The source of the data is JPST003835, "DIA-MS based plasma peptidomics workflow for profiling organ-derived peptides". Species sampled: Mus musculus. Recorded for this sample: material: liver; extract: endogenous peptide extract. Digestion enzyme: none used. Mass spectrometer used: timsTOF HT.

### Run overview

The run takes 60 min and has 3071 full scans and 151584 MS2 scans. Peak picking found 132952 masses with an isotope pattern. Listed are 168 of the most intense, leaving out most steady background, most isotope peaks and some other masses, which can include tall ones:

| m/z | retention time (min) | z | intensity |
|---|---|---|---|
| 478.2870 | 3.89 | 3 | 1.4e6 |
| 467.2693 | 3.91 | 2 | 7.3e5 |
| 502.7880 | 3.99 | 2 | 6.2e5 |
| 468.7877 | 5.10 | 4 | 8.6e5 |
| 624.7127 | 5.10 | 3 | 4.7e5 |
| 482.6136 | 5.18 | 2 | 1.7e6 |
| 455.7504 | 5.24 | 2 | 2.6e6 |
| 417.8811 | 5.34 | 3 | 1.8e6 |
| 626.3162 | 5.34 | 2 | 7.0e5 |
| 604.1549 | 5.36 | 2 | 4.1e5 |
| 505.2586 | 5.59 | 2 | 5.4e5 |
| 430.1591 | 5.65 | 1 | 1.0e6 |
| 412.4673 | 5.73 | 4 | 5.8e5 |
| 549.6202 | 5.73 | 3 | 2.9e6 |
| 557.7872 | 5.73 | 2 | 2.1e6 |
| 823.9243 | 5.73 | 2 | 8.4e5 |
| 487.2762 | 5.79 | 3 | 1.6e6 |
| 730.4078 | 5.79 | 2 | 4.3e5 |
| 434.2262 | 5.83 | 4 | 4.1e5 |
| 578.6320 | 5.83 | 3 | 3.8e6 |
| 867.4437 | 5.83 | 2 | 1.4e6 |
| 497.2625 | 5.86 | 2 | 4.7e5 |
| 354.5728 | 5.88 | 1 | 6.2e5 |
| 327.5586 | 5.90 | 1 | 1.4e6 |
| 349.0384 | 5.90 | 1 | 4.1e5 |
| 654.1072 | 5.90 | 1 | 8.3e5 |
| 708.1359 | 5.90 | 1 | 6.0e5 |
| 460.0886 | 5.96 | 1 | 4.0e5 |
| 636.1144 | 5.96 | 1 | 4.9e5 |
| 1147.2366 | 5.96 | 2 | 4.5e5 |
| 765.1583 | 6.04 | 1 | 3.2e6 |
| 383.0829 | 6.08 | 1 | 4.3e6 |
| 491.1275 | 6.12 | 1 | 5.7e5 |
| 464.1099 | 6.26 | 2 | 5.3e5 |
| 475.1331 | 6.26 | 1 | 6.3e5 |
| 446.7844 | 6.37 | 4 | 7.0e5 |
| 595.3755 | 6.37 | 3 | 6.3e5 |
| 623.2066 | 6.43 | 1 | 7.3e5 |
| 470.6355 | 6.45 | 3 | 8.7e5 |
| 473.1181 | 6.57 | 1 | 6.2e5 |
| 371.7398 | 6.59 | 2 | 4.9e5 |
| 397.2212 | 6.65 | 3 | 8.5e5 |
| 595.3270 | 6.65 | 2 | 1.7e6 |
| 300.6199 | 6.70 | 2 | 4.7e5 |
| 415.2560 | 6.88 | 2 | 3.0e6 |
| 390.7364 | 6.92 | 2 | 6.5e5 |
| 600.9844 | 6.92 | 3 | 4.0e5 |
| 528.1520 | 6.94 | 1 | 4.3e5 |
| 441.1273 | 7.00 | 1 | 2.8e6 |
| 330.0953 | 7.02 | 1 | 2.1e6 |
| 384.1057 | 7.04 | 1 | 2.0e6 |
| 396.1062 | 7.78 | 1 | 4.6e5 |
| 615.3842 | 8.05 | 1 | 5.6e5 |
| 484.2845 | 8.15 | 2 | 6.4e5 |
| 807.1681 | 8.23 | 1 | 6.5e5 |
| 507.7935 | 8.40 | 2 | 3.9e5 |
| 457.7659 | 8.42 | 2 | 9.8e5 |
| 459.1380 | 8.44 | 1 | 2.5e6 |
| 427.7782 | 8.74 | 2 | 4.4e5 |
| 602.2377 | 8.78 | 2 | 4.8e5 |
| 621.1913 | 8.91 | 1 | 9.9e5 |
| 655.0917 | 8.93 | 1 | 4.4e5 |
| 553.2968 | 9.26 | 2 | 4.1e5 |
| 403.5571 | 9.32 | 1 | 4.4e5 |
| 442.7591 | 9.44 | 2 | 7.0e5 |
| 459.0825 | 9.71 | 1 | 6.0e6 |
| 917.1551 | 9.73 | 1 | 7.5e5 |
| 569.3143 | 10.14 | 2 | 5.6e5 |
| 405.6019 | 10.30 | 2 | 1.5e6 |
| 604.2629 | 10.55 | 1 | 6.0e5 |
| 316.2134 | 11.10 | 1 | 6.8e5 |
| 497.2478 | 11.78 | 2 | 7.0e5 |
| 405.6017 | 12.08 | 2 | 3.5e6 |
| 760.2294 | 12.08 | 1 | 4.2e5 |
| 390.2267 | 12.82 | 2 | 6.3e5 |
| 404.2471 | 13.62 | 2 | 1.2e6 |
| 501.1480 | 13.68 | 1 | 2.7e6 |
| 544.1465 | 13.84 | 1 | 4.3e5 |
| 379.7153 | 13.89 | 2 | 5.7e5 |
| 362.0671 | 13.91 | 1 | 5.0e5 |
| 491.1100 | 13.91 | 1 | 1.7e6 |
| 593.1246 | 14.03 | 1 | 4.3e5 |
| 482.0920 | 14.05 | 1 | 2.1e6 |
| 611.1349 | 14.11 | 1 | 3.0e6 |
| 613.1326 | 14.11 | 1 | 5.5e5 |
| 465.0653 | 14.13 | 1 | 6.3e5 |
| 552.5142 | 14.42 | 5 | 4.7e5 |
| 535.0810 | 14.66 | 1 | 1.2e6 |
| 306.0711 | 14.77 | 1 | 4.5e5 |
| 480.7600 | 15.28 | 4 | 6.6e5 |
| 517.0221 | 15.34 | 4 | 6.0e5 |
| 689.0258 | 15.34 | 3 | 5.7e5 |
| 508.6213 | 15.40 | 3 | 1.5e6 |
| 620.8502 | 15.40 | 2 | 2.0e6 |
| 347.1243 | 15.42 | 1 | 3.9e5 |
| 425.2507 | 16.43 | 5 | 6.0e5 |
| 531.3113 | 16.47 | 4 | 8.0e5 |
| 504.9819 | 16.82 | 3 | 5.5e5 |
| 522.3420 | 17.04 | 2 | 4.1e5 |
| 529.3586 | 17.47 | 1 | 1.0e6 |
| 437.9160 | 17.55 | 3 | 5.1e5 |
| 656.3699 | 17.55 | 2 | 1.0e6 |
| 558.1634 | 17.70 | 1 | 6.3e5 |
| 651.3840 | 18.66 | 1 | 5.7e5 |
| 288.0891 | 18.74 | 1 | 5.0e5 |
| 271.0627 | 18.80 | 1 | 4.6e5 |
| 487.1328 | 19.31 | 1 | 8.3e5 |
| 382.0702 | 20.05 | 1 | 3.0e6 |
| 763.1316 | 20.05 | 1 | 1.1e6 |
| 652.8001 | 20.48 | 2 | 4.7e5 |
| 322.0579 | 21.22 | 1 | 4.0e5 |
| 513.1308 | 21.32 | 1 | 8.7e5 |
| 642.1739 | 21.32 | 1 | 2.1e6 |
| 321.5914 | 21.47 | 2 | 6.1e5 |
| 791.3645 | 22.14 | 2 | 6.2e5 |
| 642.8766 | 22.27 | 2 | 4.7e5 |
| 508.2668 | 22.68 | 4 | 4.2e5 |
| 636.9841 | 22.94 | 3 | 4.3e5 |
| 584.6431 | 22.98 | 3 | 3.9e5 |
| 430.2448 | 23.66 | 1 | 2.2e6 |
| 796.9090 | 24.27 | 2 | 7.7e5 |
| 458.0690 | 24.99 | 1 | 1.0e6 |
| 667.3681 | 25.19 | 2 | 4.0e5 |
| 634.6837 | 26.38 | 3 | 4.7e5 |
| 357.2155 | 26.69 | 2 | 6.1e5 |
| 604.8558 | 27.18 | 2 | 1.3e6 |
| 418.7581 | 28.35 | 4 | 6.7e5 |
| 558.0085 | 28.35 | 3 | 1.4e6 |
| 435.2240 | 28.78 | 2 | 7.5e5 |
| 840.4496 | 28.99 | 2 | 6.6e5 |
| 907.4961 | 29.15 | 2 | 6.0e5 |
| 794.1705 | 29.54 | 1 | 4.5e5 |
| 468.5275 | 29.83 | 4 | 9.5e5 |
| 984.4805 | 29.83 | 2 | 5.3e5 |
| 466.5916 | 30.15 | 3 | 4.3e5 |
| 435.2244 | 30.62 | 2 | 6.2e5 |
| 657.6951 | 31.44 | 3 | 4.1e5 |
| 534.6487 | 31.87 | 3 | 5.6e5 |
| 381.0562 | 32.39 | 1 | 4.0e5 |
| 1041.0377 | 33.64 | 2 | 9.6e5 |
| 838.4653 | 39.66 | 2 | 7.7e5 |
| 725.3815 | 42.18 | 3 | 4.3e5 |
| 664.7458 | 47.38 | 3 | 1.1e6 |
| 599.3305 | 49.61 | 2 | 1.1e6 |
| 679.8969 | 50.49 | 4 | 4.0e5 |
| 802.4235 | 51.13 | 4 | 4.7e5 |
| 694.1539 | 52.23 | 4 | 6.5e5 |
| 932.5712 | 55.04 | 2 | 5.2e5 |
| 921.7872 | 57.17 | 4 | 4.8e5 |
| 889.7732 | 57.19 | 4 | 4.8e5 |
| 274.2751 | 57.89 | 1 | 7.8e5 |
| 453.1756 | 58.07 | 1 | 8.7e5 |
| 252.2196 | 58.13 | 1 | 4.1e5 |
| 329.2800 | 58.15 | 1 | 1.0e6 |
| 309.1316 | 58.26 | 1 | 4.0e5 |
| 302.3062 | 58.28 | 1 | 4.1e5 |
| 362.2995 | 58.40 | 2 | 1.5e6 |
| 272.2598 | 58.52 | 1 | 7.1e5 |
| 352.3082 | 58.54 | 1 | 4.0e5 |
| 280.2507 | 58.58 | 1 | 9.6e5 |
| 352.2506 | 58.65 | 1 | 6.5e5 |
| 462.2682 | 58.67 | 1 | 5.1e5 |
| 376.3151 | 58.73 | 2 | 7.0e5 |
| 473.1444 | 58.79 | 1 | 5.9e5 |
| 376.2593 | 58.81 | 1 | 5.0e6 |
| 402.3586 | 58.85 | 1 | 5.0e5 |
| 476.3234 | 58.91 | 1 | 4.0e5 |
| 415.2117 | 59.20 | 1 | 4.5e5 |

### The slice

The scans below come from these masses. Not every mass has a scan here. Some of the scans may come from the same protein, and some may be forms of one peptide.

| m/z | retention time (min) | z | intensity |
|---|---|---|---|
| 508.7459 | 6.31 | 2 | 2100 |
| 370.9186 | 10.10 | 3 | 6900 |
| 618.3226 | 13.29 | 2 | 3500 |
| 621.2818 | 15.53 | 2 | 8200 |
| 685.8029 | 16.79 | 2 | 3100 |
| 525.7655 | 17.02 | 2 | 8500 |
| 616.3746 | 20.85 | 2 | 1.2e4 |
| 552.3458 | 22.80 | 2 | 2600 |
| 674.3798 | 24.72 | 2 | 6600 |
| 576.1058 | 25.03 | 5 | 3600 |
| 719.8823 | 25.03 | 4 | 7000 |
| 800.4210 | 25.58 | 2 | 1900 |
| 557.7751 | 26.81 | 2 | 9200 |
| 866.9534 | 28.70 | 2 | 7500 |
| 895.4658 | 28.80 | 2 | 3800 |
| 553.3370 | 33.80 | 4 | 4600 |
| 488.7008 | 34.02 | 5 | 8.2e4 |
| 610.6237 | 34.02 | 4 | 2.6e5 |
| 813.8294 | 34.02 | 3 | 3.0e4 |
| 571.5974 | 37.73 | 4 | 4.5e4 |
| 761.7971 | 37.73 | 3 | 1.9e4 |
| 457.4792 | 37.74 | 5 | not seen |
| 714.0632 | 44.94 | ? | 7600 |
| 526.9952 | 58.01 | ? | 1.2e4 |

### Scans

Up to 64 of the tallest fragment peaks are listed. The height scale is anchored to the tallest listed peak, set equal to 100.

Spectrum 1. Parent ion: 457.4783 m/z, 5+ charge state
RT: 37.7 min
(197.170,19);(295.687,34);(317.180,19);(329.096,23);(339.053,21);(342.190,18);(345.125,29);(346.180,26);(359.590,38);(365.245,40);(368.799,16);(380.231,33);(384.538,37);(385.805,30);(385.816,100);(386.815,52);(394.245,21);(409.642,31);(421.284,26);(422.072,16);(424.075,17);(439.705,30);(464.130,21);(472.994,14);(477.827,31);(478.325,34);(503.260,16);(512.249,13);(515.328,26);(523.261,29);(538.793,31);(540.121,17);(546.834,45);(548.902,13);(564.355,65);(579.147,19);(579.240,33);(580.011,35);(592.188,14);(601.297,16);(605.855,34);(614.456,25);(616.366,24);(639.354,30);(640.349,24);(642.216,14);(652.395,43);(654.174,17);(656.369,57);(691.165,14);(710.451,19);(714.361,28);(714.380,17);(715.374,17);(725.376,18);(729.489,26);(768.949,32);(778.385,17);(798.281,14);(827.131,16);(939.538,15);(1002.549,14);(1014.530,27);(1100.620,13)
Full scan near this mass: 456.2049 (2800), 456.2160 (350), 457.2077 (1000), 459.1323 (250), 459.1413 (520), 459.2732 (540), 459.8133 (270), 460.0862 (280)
Peak identities: y5 (614.456); y6 (729.489); y6 2+ (365.245); y8 2+ (477.827); y17 3+ (652.395); b6 (616.366); b12-H2O 2+ (656.369); b14-H2O 2+ (768.949); y8 2+ iso1 (478.325)
Possible sequences:
  TKVSSLIERISDPKDLKKLL, 90%

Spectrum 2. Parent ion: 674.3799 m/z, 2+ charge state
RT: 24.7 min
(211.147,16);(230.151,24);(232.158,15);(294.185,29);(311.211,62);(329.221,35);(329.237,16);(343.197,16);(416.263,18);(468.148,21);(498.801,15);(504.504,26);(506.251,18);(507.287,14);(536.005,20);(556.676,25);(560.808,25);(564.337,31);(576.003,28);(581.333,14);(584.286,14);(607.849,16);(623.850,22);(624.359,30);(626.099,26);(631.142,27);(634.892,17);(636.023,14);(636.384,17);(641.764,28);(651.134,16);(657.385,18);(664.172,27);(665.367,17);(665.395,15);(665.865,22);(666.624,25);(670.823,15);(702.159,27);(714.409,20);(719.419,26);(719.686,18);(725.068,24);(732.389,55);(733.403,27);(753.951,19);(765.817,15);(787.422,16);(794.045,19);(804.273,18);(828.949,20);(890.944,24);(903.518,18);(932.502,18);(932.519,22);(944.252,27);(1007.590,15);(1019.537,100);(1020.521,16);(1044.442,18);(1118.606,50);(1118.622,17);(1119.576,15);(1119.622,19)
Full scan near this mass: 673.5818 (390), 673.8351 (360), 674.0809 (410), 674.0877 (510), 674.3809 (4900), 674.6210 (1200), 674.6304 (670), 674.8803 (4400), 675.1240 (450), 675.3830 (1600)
Peak identities: y6 (732.389); y8 (932.502); y9 (1019.537); y10 (1118.606); y11 2+ (623.850); b2 (230.151); b3 (329.221); b10 2+ (564.337); b11 2+ (607.849); b3-H2O (311.211); b9-H2O 2+ (498.801); p-H2O 2+ (665.367); p-NH3 2+ (665.865)
Possible sequences:
  TKVSSLIERISD, 99%

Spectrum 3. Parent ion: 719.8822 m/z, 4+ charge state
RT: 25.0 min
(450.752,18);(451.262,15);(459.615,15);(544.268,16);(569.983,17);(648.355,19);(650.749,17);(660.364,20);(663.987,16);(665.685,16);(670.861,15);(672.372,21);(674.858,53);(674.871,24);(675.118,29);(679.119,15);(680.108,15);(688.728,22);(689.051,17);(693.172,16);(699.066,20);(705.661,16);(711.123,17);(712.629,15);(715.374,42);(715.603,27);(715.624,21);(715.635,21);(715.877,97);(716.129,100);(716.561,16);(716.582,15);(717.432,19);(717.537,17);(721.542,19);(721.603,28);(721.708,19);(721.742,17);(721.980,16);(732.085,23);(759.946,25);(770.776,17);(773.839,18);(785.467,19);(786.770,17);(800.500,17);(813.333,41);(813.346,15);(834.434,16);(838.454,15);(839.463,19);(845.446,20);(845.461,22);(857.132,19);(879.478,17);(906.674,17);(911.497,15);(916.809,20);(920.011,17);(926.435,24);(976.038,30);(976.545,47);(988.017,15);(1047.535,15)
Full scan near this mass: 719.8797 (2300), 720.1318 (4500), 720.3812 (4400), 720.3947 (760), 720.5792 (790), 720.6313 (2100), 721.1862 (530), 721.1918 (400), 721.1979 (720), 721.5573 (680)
Peak identities: y4 (544.268); y5 (672.372); y6 (785.467); y7 2+ (450.752); y17 2+ (976.038); y18 3+ (688.728); y23 3+ (916.809); b6 (813.346); b7 (926.435); b12-H2O 2+ (715.877); p-H2O 4+ (715.374); p-NH3 4+ (715.624); y17 2+ iso1 (976.545)
Possible sequences:
  KDDYYQILGVPRNASQKDIKKAYY, 90%

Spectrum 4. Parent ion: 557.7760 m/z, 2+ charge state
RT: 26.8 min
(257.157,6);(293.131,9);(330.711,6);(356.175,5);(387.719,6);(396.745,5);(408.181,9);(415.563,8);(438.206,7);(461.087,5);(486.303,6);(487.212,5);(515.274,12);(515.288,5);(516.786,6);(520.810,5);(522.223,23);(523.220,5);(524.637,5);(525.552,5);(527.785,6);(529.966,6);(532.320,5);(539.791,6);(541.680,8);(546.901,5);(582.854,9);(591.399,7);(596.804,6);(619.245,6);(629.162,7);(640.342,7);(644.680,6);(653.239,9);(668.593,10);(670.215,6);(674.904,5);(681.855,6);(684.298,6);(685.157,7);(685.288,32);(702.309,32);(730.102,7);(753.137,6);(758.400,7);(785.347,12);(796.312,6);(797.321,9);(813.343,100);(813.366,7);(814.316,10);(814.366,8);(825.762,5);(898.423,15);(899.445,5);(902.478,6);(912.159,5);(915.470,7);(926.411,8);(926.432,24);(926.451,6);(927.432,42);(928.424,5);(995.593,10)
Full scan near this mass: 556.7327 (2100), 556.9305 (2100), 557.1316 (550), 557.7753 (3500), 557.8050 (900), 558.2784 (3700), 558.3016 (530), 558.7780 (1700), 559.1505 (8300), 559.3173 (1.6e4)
Peak identities: b4 (522.223); b5 (685.288); b6 (813.343); b7 (926.432); b6-NH3 (796.312); a6 (785.347)
Possible sequences:
  KDDYYQILG, 95%

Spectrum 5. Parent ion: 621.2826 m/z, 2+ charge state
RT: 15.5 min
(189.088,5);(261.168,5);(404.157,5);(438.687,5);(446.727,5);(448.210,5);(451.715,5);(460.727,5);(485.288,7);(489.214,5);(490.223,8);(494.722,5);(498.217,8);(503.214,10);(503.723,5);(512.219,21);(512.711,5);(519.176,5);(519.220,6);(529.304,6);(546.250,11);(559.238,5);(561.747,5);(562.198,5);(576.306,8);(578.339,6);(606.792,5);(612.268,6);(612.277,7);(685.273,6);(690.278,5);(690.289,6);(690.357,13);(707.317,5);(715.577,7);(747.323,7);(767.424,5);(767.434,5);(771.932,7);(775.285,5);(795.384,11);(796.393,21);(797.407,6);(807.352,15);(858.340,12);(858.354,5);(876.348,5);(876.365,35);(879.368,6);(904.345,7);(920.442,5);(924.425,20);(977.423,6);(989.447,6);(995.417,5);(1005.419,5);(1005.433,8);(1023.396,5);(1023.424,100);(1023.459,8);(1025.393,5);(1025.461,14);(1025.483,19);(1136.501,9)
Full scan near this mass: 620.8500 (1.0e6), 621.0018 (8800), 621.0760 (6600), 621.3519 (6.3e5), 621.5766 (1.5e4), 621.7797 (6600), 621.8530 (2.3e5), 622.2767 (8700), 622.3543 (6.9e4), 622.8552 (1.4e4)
Peak identities: y7 (795.384); y8 (924.425); y9 (1025.483); b5 (562.198); b6 (690.289); b7 (747.323); b8 (876.365); b8 2+ (438.687); b9 (1023.424); b9 2+ (512.219); b10 (1136.501); y10-H2O 2+ (561.747); b8-H2O (858.354); b9-H2O (1005.419); b9-H2O 2+ (503.214); a2 (189.088); p-H2O 2+ (612.277)
Possible sequences:
  TDTEDKGEFLS, 99%

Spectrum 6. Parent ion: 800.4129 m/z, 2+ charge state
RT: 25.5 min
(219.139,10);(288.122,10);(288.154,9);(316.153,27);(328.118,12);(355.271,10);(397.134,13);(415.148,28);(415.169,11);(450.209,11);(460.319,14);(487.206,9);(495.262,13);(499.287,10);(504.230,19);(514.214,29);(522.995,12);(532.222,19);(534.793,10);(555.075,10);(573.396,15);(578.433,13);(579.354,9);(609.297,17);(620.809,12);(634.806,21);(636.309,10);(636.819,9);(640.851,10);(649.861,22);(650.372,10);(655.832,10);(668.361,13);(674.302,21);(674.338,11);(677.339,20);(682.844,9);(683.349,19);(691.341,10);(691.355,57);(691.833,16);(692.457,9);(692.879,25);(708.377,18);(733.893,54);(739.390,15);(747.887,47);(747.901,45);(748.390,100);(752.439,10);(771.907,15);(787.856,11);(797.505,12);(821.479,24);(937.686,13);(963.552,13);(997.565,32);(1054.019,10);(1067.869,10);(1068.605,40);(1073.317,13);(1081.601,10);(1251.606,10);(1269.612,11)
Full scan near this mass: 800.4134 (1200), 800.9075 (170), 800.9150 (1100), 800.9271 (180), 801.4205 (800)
Peak identities: y4 (460.319); y5 (573.396); y9 (997.565); y9 2+ (499.287); y10 (1068.605); b5 (532.222); b7 (674.302); b10 2+ (514.214); b12 2+ (634.806); b13 2+ (691.355); b14 2+ (747.887); y6-H2O (692.457); y14-NH3 2+ (748.390); b4-H2O (415.148); b12-NH3 (1251.606); b13-NH3 2+ (682.844); b14-NH3 2+ (739.390); a5 (504.230); int LKL (355.271)
Possible sequences:
  SESEVAAESHLKLLS, 99%

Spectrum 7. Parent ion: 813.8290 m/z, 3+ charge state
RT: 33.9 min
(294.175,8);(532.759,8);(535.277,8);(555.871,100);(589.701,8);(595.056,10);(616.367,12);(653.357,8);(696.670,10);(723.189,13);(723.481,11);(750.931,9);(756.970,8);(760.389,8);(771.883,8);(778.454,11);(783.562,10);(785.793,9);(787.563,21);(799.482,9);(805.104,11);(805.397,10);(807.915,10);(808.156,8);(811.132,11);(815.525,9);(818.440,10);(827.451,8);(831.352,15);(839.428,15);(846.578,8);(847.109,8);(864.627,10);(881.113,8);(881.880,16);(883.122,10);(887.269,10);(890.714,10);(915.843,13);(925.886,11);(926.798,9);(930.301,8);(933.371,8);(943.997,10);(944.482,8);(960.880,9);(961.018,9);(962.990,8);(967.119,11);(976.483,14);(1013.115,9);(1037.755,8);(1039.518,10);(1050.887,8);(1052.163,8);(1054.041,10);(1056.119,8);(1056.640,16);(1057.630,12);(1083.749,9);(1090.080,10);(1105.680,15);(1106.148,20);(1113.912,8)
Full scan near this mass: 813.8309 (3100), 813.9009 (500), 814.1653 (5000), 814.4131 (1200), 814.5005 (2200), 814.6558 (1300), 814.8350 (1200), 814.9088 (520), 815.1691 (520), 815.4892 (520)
Peak identities: y9 2+ (555.871); y18 2+ (1056.119); y19 2+ (1105.680); b6 (616.367); p-NH3 3+ (808.156)
Possible sequences:
  TKVSSLIERISDPKDLKKLLR, 60%

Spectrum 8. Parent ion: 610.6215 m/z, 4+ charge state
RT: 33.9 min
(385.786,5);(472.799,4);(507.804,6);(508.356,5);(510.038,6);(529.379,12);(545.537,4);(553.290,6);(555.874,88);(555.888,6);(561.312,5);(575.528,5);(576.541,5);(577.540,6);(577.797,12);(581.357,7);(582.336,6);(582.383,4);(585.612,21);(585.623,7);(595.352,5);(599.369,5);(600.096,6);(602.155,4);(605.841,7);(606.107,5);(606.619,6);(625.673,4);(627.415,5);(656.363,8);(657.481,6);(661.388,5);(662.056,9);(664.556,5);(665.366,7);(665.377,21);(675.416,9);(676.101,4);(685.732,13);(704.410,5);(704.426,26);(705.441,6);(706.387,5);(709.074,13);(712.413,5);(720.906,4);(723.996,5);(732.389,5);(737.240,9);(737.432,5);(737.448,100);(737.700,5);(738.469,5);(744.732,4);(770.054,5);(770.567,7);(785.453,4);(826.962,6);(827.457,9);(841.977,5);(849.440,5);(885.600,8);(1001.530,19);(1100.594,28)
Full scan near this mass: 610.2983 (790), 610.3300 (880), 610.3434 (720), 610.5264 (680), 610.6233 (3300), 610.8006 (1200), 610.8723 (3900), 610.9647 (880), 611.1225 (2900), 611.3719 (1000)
Against scan 1, this peptide measures about 156.10 Da heavier. Shifted by that mass, divided by the ion's charge: scan 1's y5 to 770.567 (y6 here), y6 to 885.600 (y7 here), y8 2+ to 555.874 (y9 2+ here), y17 3+ to 704.426 (y18 3+ here).
Peak identities: y4 (529.379); y5 (657.481); y6 (770.567); y6 2+ (385.786); y7 (885.600); y9 2+ (555.874); y17 3+ (675.416); y18 3+ (704.426); y19 3+ (737.448); b9 2+ (507.804); b12 2+ (665.377)
Possible sequences:
  TKVSSLIERISDPKDLKKLLR, 90%

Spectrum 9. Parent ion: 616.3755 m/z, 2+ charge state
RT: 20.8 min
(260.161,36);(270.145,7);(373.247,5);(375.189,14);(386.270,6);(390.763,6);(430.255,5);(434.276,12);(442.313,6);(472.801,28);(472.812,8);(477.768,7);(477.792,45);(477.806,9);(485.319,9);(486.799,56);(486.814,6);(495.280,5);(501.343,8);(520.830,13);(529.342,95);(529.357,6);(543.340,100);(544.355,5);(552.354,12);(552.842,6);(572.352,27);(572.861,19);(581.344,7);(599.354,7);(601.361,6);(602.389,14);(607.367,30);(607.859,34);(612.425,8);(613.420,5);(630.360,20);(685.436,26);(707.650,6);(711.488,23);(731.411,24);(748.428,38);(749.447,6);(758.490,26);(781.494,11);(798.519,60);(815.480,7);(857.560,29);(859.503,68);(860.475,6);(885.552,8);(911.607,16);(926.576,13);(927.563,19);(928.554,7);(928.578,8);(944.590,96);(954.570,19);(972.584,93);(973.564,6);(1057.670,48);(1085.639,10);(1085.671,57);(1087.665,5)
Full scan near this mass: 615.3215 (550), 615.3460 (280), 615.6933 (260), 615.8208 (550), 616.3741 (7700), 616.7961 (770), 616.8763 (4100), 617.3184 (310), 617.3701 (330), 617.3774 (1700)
Peak identities: y2 (260.161); y3 (373.247); y4 (501.343); y5 (602.389); y6 (758.490); y7 (857.560); y8 (944.590); y8 2+ (472.801); y9 (1057.670); y9 2+ (529.342); y10 2+ (572.861); b4 (375.189); b6 (630.360); b7 (731.411); b8 (859.503); b8 2+ (430.255); b9 (972.584); b9 2+ (486.799); b10 (1085.671); b10 2+ (543.340); y8-H2O (926.576); y8-NH3 (927.563); y9-NH3 2+ (520.830); b3-H2O (270.145); b9-H2O (954.570); b9-H2O 2+ (477.792); p-H2O 2+ (607.367); p-NH3 2+ (607.859); int VRTK (485.319)
Possible sequences:
  SSLSVRTKLLQ, 99%

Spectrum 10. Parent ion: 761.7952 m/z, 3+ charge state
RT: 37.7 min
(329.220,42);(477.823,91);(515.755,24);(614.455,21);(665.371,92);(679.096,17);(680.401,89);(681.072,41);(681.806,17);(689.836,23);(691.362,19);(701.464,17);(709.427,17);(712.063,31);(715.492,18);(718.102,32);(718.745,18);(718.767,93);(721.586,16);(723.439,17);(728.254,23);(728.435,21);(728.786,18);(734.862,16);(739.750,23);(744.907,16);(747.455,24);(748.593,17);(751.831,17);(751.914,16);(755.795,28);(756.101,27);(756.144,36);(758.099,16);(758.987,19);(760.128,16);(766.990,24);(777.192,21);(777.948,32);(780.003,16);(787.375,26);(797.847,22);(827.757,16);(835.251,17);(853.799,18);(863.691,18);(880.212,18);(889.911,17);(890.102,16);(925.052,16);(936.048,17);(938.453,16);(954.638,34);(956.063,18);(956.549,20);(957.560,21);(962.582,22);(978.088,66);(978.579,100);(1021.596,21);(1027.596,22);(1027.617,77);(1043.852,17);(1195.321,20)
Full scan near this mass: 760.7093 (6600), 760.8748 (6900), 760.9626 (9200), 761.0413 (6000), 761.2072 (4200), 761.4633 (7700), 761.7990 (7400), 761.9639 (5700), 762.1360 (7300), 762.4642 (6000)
Peak identities: y5 (614.455); y8 (954.638); y8 2+ (477.823); y17 2+ (978.088); y18 2+ (1027.617); b3 (329.220); b12 2+ (665.371); b14 2+ (777.948); p-H2O 3+ (755.795)
Possible sequences:
  TKVSSLIERISDPKDLKKLL, 90%

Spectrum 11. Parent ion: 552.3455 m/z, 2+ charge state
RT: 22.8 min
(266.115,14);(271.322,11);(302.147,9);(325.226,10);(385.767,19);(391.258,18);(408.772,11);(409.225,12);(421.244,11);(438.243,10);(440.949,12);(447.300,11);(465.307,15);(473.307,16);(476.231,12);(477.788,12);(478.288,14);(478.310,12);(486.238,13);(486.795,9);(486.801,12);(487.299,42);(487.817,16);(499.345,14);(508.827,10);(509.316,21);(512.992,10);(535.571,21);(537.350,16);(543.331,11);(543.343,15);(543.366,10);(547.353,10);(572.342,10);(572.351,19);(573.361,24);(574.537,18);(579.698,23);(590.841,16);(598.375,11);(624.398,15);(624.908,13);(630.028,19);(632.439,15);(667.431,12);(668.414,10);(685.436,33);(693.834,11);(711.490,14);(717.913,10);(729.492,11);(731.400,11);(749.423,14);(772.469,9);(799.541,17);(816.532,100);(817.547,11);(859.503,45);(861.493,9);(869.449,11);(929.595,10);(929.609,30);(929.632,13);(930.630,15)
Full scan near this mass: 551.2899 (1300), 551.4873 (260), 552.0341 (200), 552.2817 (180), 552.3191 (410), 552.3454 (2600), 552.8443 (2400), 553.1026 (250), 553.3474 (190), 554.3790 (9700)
Relative to scan 9, this peptide measures about 128.06 Da lighter. Shared peaks include scan 9's b7, b8 and b9 2+. Shifted by that mass, divided by the ion's charge: scan 9's y7 to 729.492 (y6 here), y8 to 816.532 (y7 here), y8 2+ to 408.772 (y7 2+ here), y9 to 929.609 (y8 here), y9 2+ to 465.307 (y8 2+ here).
Peak identities: y6 (729.492); y7 (816.532); y7 2+ (408.772); y8 (929.609); y8 2+ (465.307); y9 2+ (508.827); b7 (731.400); b8 (859.503); b9 2+ (486.795); y6-H2O (711.490); b8-H2O 2+ (421.244); b9-H2O 2+ (477.788); b9-NH3 2+ (478.288); p-H2O 2+ (543.343)
Possible sequences:
  SSLSVRTKLL, 99%

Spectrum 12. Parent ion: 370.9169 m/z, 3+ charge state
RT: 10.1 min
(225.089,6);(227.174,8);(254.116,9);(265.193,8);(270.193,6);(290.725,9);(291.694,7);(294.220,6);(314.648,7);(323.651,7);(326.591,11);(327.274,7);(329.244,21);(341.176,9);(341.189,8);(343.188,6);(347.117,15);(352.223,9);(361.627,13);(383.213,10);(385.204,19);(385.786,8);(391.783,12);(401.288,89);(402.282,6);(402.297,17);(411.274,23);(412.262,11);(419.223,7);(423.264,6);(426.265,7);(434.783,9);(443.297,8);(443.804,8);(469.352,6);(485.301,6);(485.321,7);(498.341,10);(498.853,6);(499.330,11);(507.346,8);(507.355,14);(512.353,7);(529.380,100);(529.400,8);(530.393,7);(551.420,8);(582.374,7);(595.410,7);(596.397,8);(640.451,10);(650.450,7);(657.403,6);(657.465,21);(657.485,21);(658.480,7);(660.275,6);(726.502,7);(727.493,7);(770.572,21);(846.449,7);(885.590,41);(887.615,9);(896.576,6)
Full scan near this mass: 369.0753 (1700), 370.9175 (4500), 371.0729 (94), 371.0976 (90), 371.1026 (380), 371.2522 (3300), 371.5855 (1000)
Relative to scan 8, this peptide measures about 1328.73 Da lighter. The peaks in common include scan 8's y4, y5, y6, y6 2+ and y7.
Peak identities: y3 (401.288); y4 (529.380); y4 2+ (265.193); y5 (657.485); y5 2+ (329.244); y6 (770.572); y6 2+ (385.786); y7 (885.590); y7 2+ (443.297); y8 2+ (507.346); b3 (341.176); y2-H2O (270.193); y4-NH3 (512.353); y5-NH3 (640.451); y7-NH3 2+ (434.783); y8-H2O 2+ (498.341); int LL (227.174)
Possible sequences:
  PKDLKKLLR, 99%

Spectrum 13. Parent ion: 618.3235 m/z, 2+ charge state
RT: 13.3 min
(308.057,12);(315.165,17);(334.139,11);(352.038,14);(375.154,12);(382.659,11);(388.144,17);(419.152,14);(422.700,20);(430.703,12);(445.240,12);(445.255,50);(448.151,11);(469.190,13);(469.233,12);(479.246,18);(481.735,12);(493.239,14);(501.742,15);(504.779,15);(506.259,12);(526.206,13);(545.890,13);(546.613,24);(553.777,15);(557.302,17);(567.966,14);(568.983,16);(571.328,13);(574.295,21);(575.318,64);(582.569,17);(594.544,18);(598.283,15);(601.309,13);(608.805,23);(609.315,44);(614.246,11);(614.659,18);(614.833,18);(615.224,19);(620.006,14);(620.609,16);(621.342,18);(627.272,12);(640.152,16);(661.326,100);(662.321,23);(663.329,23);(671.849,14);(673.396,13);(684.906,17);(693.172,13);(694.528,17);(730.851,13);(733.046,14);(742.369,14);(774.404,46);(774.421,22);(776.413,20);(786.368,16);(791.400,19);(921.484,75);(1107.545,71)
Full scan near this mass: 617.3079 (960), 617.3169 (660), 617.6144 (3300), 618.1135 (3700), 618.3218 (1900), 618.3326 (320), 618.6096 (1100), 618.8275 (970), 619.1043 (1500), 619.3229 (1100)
Peak identities: y5 (445.255); y6 (574.295); y7 (661.326); y8 (774.404); y9 (921.484); y11 (1107.545); b3 (315.165); b5 (575.318); b7 (791.400); b10 2+ (481.735); b5-H2O (557.302); p-H2O 2+ (609.315); int GEF (334.139)
Possible sequences:
  KGEFLSEGGGVR, 99%

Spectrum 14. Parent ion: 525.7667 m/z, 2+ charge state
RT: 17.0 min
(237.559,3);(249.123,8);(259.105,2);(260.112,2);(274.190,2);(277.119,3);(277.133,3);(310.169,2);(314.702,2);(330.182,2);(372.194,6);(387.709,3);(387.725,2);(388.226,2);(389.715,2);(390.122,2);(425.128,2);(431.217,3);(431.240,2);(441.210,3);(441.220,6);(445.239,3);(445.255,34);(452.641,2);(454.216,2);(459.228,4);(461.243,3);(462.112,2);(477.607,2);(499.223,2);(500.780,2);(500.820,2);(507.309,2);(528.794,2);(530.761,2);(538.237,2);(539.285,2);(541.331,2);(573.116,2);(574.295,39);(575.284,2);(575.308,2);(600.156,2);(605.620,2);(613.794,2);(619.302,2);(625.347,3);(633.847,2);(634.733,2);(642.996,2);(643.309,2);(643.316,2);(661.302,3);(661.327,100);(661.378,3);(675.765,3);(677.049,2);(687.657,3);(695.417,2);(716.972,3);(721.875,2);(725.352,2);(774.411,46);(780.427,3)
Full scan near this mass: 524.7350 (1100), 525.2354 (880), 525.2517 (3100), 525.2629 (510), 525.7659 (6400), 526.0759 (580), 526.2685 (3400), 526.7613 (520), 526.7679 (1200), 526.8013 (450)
Relative to scan 13, the neutral mass is about 185.11 Da lighter. Recurring here: that scan's y5, y6, y7 and y8.
Peak identities: y2 (274.190); y5 (445.255); y6 (574.295); y7 (661.327); y8 (774.411); y8 2+ (387.709); y9 2+ (461.243); b2 (277.119); y7-H2O (643.316); b2-H2O (259.105); b3-H2O (372.194); b4-H2O (459.228); a2 (249.123)
Possible sequences:
  EFLSEGGGVR, 99%

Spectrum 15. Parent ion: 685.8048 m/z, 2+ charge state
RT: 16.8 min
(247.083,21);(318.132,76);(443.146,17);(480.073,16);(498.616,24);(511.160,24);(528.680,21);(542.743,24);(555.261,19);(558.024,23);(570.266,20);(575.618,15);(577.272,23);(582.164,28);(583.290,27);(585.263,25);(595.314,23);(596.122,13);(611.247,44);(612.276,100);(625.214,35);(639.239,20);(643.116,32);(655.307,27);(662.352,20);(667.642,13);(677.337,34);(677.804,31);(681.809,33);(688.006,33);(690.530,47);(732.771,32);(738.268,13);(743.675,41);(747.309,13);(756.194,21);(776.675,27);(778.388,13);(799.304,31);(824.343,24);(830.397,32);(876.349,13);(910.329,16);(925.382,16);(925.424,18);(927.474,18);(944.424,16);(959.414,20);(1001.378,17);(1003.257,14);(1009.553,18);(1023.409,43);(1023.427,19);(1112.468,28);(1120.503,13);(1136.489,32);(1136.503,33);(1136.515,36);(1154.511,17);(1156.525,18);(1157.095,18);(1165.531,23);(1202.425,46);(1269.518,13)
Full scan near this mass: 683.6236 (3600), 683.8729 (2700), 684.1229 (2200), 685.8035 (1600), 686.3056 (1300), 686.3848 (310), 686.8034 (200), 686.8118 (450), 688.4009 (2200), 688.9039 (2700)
Relative to scan 5, the neutral mass is about 129.04 Da heavier. Recurring here: that scan's b7, b8, b9 and b10. Moved by the same mass: that scan's y9 to 1154.511 (y10 here).
Peak identities: y10 (1154.511); b3 (318.132); b7 (747.309); b8 (876.349); b9 (1023.427); b10 (1136.515); b11 2+ (612.276)
Possible sequences:
  TDTEDKGEFLSE, 99%

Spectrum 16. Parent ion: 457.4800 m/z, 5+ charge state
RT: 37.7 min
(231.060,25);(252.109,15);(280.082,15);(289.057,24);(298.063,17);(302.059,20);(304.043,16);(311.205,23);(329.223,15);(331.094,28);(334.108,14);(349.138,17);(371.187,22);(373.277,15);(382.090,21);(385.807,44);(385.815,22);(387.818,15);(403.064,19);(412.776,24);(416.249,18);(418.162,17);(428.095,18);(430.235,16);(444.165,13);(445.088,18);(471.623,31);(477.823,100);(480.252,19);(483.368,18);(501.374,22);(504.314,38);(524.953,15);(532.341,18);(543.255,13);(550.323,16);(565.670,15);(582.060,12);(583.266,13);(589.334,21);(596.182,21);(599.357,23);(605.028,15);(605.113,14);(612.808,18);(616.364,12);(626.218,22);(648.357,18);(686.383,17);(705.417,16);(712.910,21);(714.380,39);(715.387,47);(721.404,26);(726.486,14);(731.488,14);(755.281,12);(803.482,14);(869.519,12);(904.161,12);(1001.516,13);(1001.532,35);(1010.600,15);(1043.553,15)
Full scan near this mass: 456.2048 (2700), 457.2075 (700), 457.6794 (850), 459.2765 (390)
Peak identities: y3 (373.277); y4 (501.374); y8 2+ (477.823); b3 (329.223); b4 (416.249); b6 (616.364); b3-H2O (311.205)
Possible sequences:
  TKVSSLIERISDPKDLKKLL, 90%

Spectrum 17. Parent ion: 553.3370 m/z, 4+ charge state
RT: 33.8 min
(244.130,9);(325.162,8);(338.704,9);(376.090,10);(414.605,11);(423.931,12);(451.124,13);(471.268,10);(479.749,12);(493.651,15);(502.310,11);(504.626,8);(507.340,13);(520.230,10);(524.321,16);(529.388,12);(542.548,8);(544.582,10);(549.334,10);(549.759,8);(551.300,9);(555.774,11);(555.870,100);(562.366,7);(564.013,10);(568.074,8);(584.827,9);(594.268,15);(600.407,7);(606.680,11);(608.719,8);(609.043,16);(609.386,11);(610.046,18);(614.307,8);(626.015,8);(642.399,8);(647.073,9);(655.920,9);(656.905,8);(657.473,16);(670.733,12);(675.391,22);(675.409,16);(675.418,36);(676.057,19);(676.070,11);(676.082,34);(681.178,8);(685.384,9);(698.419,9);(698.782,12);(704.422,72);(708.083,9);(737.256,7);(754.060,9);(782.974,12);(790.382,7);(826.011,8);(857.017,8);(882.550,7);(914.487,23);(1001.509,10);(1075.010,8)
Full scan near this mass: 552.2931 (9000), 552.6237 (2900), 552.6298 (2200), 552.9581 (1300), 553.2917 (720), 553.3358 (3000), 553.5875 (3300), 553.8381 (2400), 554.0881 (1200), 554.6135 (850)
Against scan 8, this peptide measures about 229.14 Da lighter. The peaks in common include that scan's y4, y5, y9 2+, y17 3+ and y18 3+.
Peak identities: y4 (529.388); y5 (657.473); y8 2+ (507.340); y9 2+ (555.870); y11 2+ (656.905); y17 3+ (675.409); y18 3+ (704.422); y13-NH3 2+ (782.974)
Possible sequences:
  VSSLIERISDPKDLKKLLR, 90%

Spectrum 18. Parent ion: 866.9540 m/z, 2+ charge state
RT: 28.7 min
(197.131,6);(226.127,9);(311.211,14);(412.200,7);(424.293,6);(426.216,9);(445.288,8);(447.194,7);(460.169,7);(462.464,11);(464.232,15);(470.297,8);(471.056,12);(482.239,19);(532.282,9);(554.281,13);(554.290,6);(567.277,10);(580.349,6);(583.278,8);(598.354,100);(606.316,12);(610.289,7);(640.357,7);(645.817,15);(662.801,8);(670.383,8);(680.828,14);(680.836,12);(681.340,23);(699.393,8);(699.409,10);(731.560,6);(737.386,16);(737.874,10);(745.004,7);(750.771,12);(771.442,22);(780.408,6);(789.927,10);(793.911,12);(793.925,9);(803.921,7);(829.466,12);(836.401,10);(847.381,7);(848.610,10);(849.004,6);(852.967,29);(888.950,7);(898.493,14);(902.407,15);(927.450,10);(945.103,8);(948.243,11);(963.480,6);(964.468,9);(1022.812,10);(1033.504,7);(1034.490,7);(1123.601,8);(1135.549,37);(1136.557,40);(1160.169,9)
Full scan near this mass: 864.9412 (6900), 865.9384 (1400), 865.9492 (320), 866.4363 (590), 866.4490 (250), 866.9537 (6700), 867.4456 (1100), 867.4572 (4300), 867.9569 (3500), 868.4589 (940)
Peak identities: y6 (598.354); y7 (699.409); y9 (898.493); y11 (1123.601); b7 (482.239); b9 (610.289); b12 (963.480); b13 (1034.490); b14 (1135.549); b7-H2O (464.232); b14 iso1 (1136.557)
Possible sequences:
  AAGAGPGAGPQQATPGALLQ, 90%

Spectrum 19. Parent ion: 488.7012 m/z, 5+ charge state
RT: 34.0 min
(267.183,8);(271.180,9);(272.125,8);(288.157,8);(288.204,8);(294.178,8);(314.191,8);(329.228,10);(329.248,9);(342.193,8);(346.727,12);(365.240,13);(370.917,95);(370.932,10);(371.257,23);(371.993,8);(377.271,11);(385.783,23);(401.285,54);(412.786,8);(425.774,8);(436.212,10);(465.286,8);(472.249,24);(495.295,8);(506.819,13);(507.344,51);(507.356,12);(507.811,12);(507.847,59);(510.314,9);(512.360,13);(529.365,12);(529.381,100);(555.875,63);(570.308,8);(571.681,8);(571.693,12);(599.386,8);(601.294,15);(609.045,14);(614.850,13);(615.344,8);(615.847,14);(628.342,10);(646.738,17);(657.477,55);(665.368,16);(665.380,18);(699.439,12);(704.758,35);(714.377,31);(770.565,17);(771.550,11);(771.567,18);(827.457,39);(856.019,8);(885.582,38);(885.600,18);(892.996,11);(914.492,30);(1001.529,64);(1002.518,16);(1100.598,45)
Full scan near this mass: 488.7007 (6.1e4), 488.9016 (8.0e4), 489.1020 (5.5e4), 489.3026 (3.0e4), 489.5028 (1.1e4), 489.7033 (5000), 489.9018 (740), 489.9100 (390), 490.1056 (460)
The same neutral mass as scan 8, in a different charge state and at about the same time. The peaks in common include that scan's b12 2+, y4, y5, y6, y6 2+, y7 and y9 2+.
Peak identities: y2 (288.204); y3 (401.285); y4 (529.381); y5 (657.477); y5 2+ (329.248); y6 (770.565); y6 2+ (385.783); y7 (885.582); y8 2+ (507.344); y9 2+ (555.875); y9 3+ (370.917); y14 2+ (856.019); b12 2+ (665.368); y2-NH3 (271.180); y4-NH3 (512.360); y6-NH3 2+ (377.271); int SSL (288.157); int RISD (472.249); y8 2+ iso1 (507.847)
Possible sequences:
  TKVSSLIERISDPKDLKKLLR, 90%

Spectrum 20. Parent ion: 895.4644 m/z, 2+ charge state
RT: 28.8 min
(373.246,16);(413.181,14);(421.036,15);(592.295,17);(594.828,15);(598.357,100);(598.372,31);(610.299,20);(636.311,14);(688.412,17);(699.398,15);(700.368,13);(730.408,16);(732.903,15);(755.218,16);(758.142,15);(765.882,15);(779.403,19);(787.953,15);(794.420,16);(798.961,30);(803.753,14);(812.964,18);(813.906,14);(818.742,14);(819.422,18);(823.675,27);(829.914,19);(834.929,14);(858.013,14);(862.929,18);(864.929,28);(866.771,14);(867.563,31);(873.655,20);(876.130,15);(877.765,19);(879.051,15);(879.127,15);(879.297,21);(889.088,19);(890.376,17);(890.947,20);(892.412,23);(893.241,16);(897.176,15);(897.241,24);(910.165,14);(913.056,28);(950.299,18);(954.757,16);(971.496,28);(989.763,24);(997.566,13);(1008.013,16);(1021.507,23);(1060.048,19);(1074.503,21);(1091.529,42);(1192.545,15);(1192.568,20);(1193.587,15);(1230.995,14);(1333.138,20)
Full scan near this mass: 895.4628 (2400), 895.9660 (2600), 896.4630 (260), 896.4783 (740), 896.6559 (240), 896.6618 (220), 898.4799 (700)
Against scan 18, the neutral mass is about 57.02 Da heavier. Recurring here: that scan's y6 and y7. Moved by the same mass: scan 18's b13 to 1091.529 (b14 here), b14 to 1192.568 (b15 here).
Peak identities: y3 (373.246); y6 (598.357); y7 (699.398); b9 (610.299); b12 (892.412); b14 (1091.529); b15 (1192.568); b9-H2O (592.295); b14-NH3 (1074.503)
Possible sequences:
  GAAGAGPGAGPQQATPGALLQ, 90%

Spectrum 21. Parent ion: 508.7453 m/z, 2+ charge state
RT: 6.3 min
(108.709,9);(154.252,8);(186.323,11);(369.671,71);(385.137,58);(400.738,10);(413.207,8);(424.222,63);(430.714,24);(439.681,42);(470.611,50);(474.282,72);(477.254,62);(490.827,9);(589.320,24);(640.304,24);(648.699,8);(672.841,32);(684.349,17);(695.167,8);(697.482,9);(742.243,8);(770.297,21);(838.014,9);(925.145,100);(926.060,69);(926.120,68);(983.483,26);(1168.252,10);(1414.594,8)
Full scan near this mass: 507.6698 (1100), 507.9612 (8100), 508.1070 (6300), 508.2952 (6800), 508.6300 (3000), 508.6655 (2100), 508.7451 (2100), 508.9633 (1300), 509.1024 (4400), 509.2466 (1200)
Peak identities: no assignments
Possible sequences: unassigned

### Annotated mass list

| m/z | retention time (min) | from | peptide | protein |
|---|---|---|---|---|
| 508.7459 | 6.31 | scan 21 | unlabelled | - |
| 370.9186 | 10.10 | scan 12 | PKDLKKLLR | Pdia5 |
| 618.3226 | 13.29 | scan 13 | KGEFLSEGGGVR | Fga |
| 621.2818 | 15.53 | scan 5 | TDTEDKGEFLS | Fga |
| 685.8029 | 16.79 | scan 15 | TDTEDKGEFLSE | Fga |
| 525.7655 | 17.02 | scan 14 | EFLSEGGGVR | Fga |
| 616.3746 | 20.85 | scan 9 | SSLSVRTKLLQ | Echdc1 |
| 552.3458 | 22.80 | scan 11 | SSLSVRTKLL | Echdc1 |
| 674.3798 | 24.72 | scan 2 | TKVSSLIERISD | Pdia5 |
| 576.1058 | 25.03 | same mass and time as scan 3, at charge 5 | KDDYYQILGVPRNASQKDIKKAYY | Dnaja3 |
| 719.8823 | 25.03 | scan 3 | KDDYYQILGVPRNASQKDIKKAYY | Dnaja3 |
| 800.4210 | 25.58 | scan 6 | SESEVAAESHLKLLS | Pdia5 |
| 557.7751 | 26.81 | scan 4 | KDDYYQILG | Dnaja3 |
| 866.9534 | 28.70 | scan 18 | AAGAGPGAGPQQATPGALLQ | Snrnp40 |
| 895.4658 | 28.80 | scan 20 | GAAGAGPGAGPQQATPGALLQ | Snrnp40 |
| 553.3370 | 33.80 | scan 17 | VSSLIERISDPKDLKKLLR | Pdia5 |
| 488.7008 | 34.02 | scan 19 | TKVSSLIERISDPKDLKKLLR | Pdia5 |
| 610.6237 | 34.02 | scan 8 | TKVSSLIERISDPKDLKKLLR | Pdia5 |
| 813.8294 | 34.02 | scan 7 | TKVSSLIERISDPKDLKKLLR (uncertain) | Pdia5, if the peptide is right |
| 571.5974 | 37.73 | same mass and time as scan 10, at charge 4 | TKVSSLIERISDPKDLKKLL | Pdia5 |
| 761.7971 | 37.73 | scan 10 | TKVSSLIERISDPKDLKKLL | Pdia5 |
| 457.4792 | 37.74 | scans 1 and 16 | TKVSSLIERISDPKDLKKLL | Pdia5 |
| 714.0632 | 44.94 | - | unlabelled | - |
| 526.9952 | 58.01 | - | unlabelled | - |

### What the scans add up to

- Scans 1, 2, 6, 8, 10, 12, 16, 17 and 19: 6 peptides of Protein disulfide-isomerase A5 (Pdia5, Q921X9). These scans cover residues 22-42 and 52-66 of its 517 residues. Scan 7 may belong here too.
- Scans 3 and 4: 2 peptides of DnaJ homolog subfamily A member 3, mitochondrial (Dnaja3, Q99M87). These scans cover residues 91-114 of its 480 residues.
- Scans 5, 13, 14 and 15: 4 peptides of Fibrinogen alpha chain (Fga, E9PV24). These scans cover residues 20-36 of its 789 residues.
- Scans 9 and 11: 2 peptides of Ethylmalonyl-CoA decarboxylase (Echdc1, Q9D9V3). These scans cover residues 31-41 of its 322 residues.
- Scans 18 and 20: 2 peptides of U5 small nuclear ribonucleoprotein 40 kDa protein (Snrnp40, Q6PE01). These scans cover residues 27-47 of its 358 residues.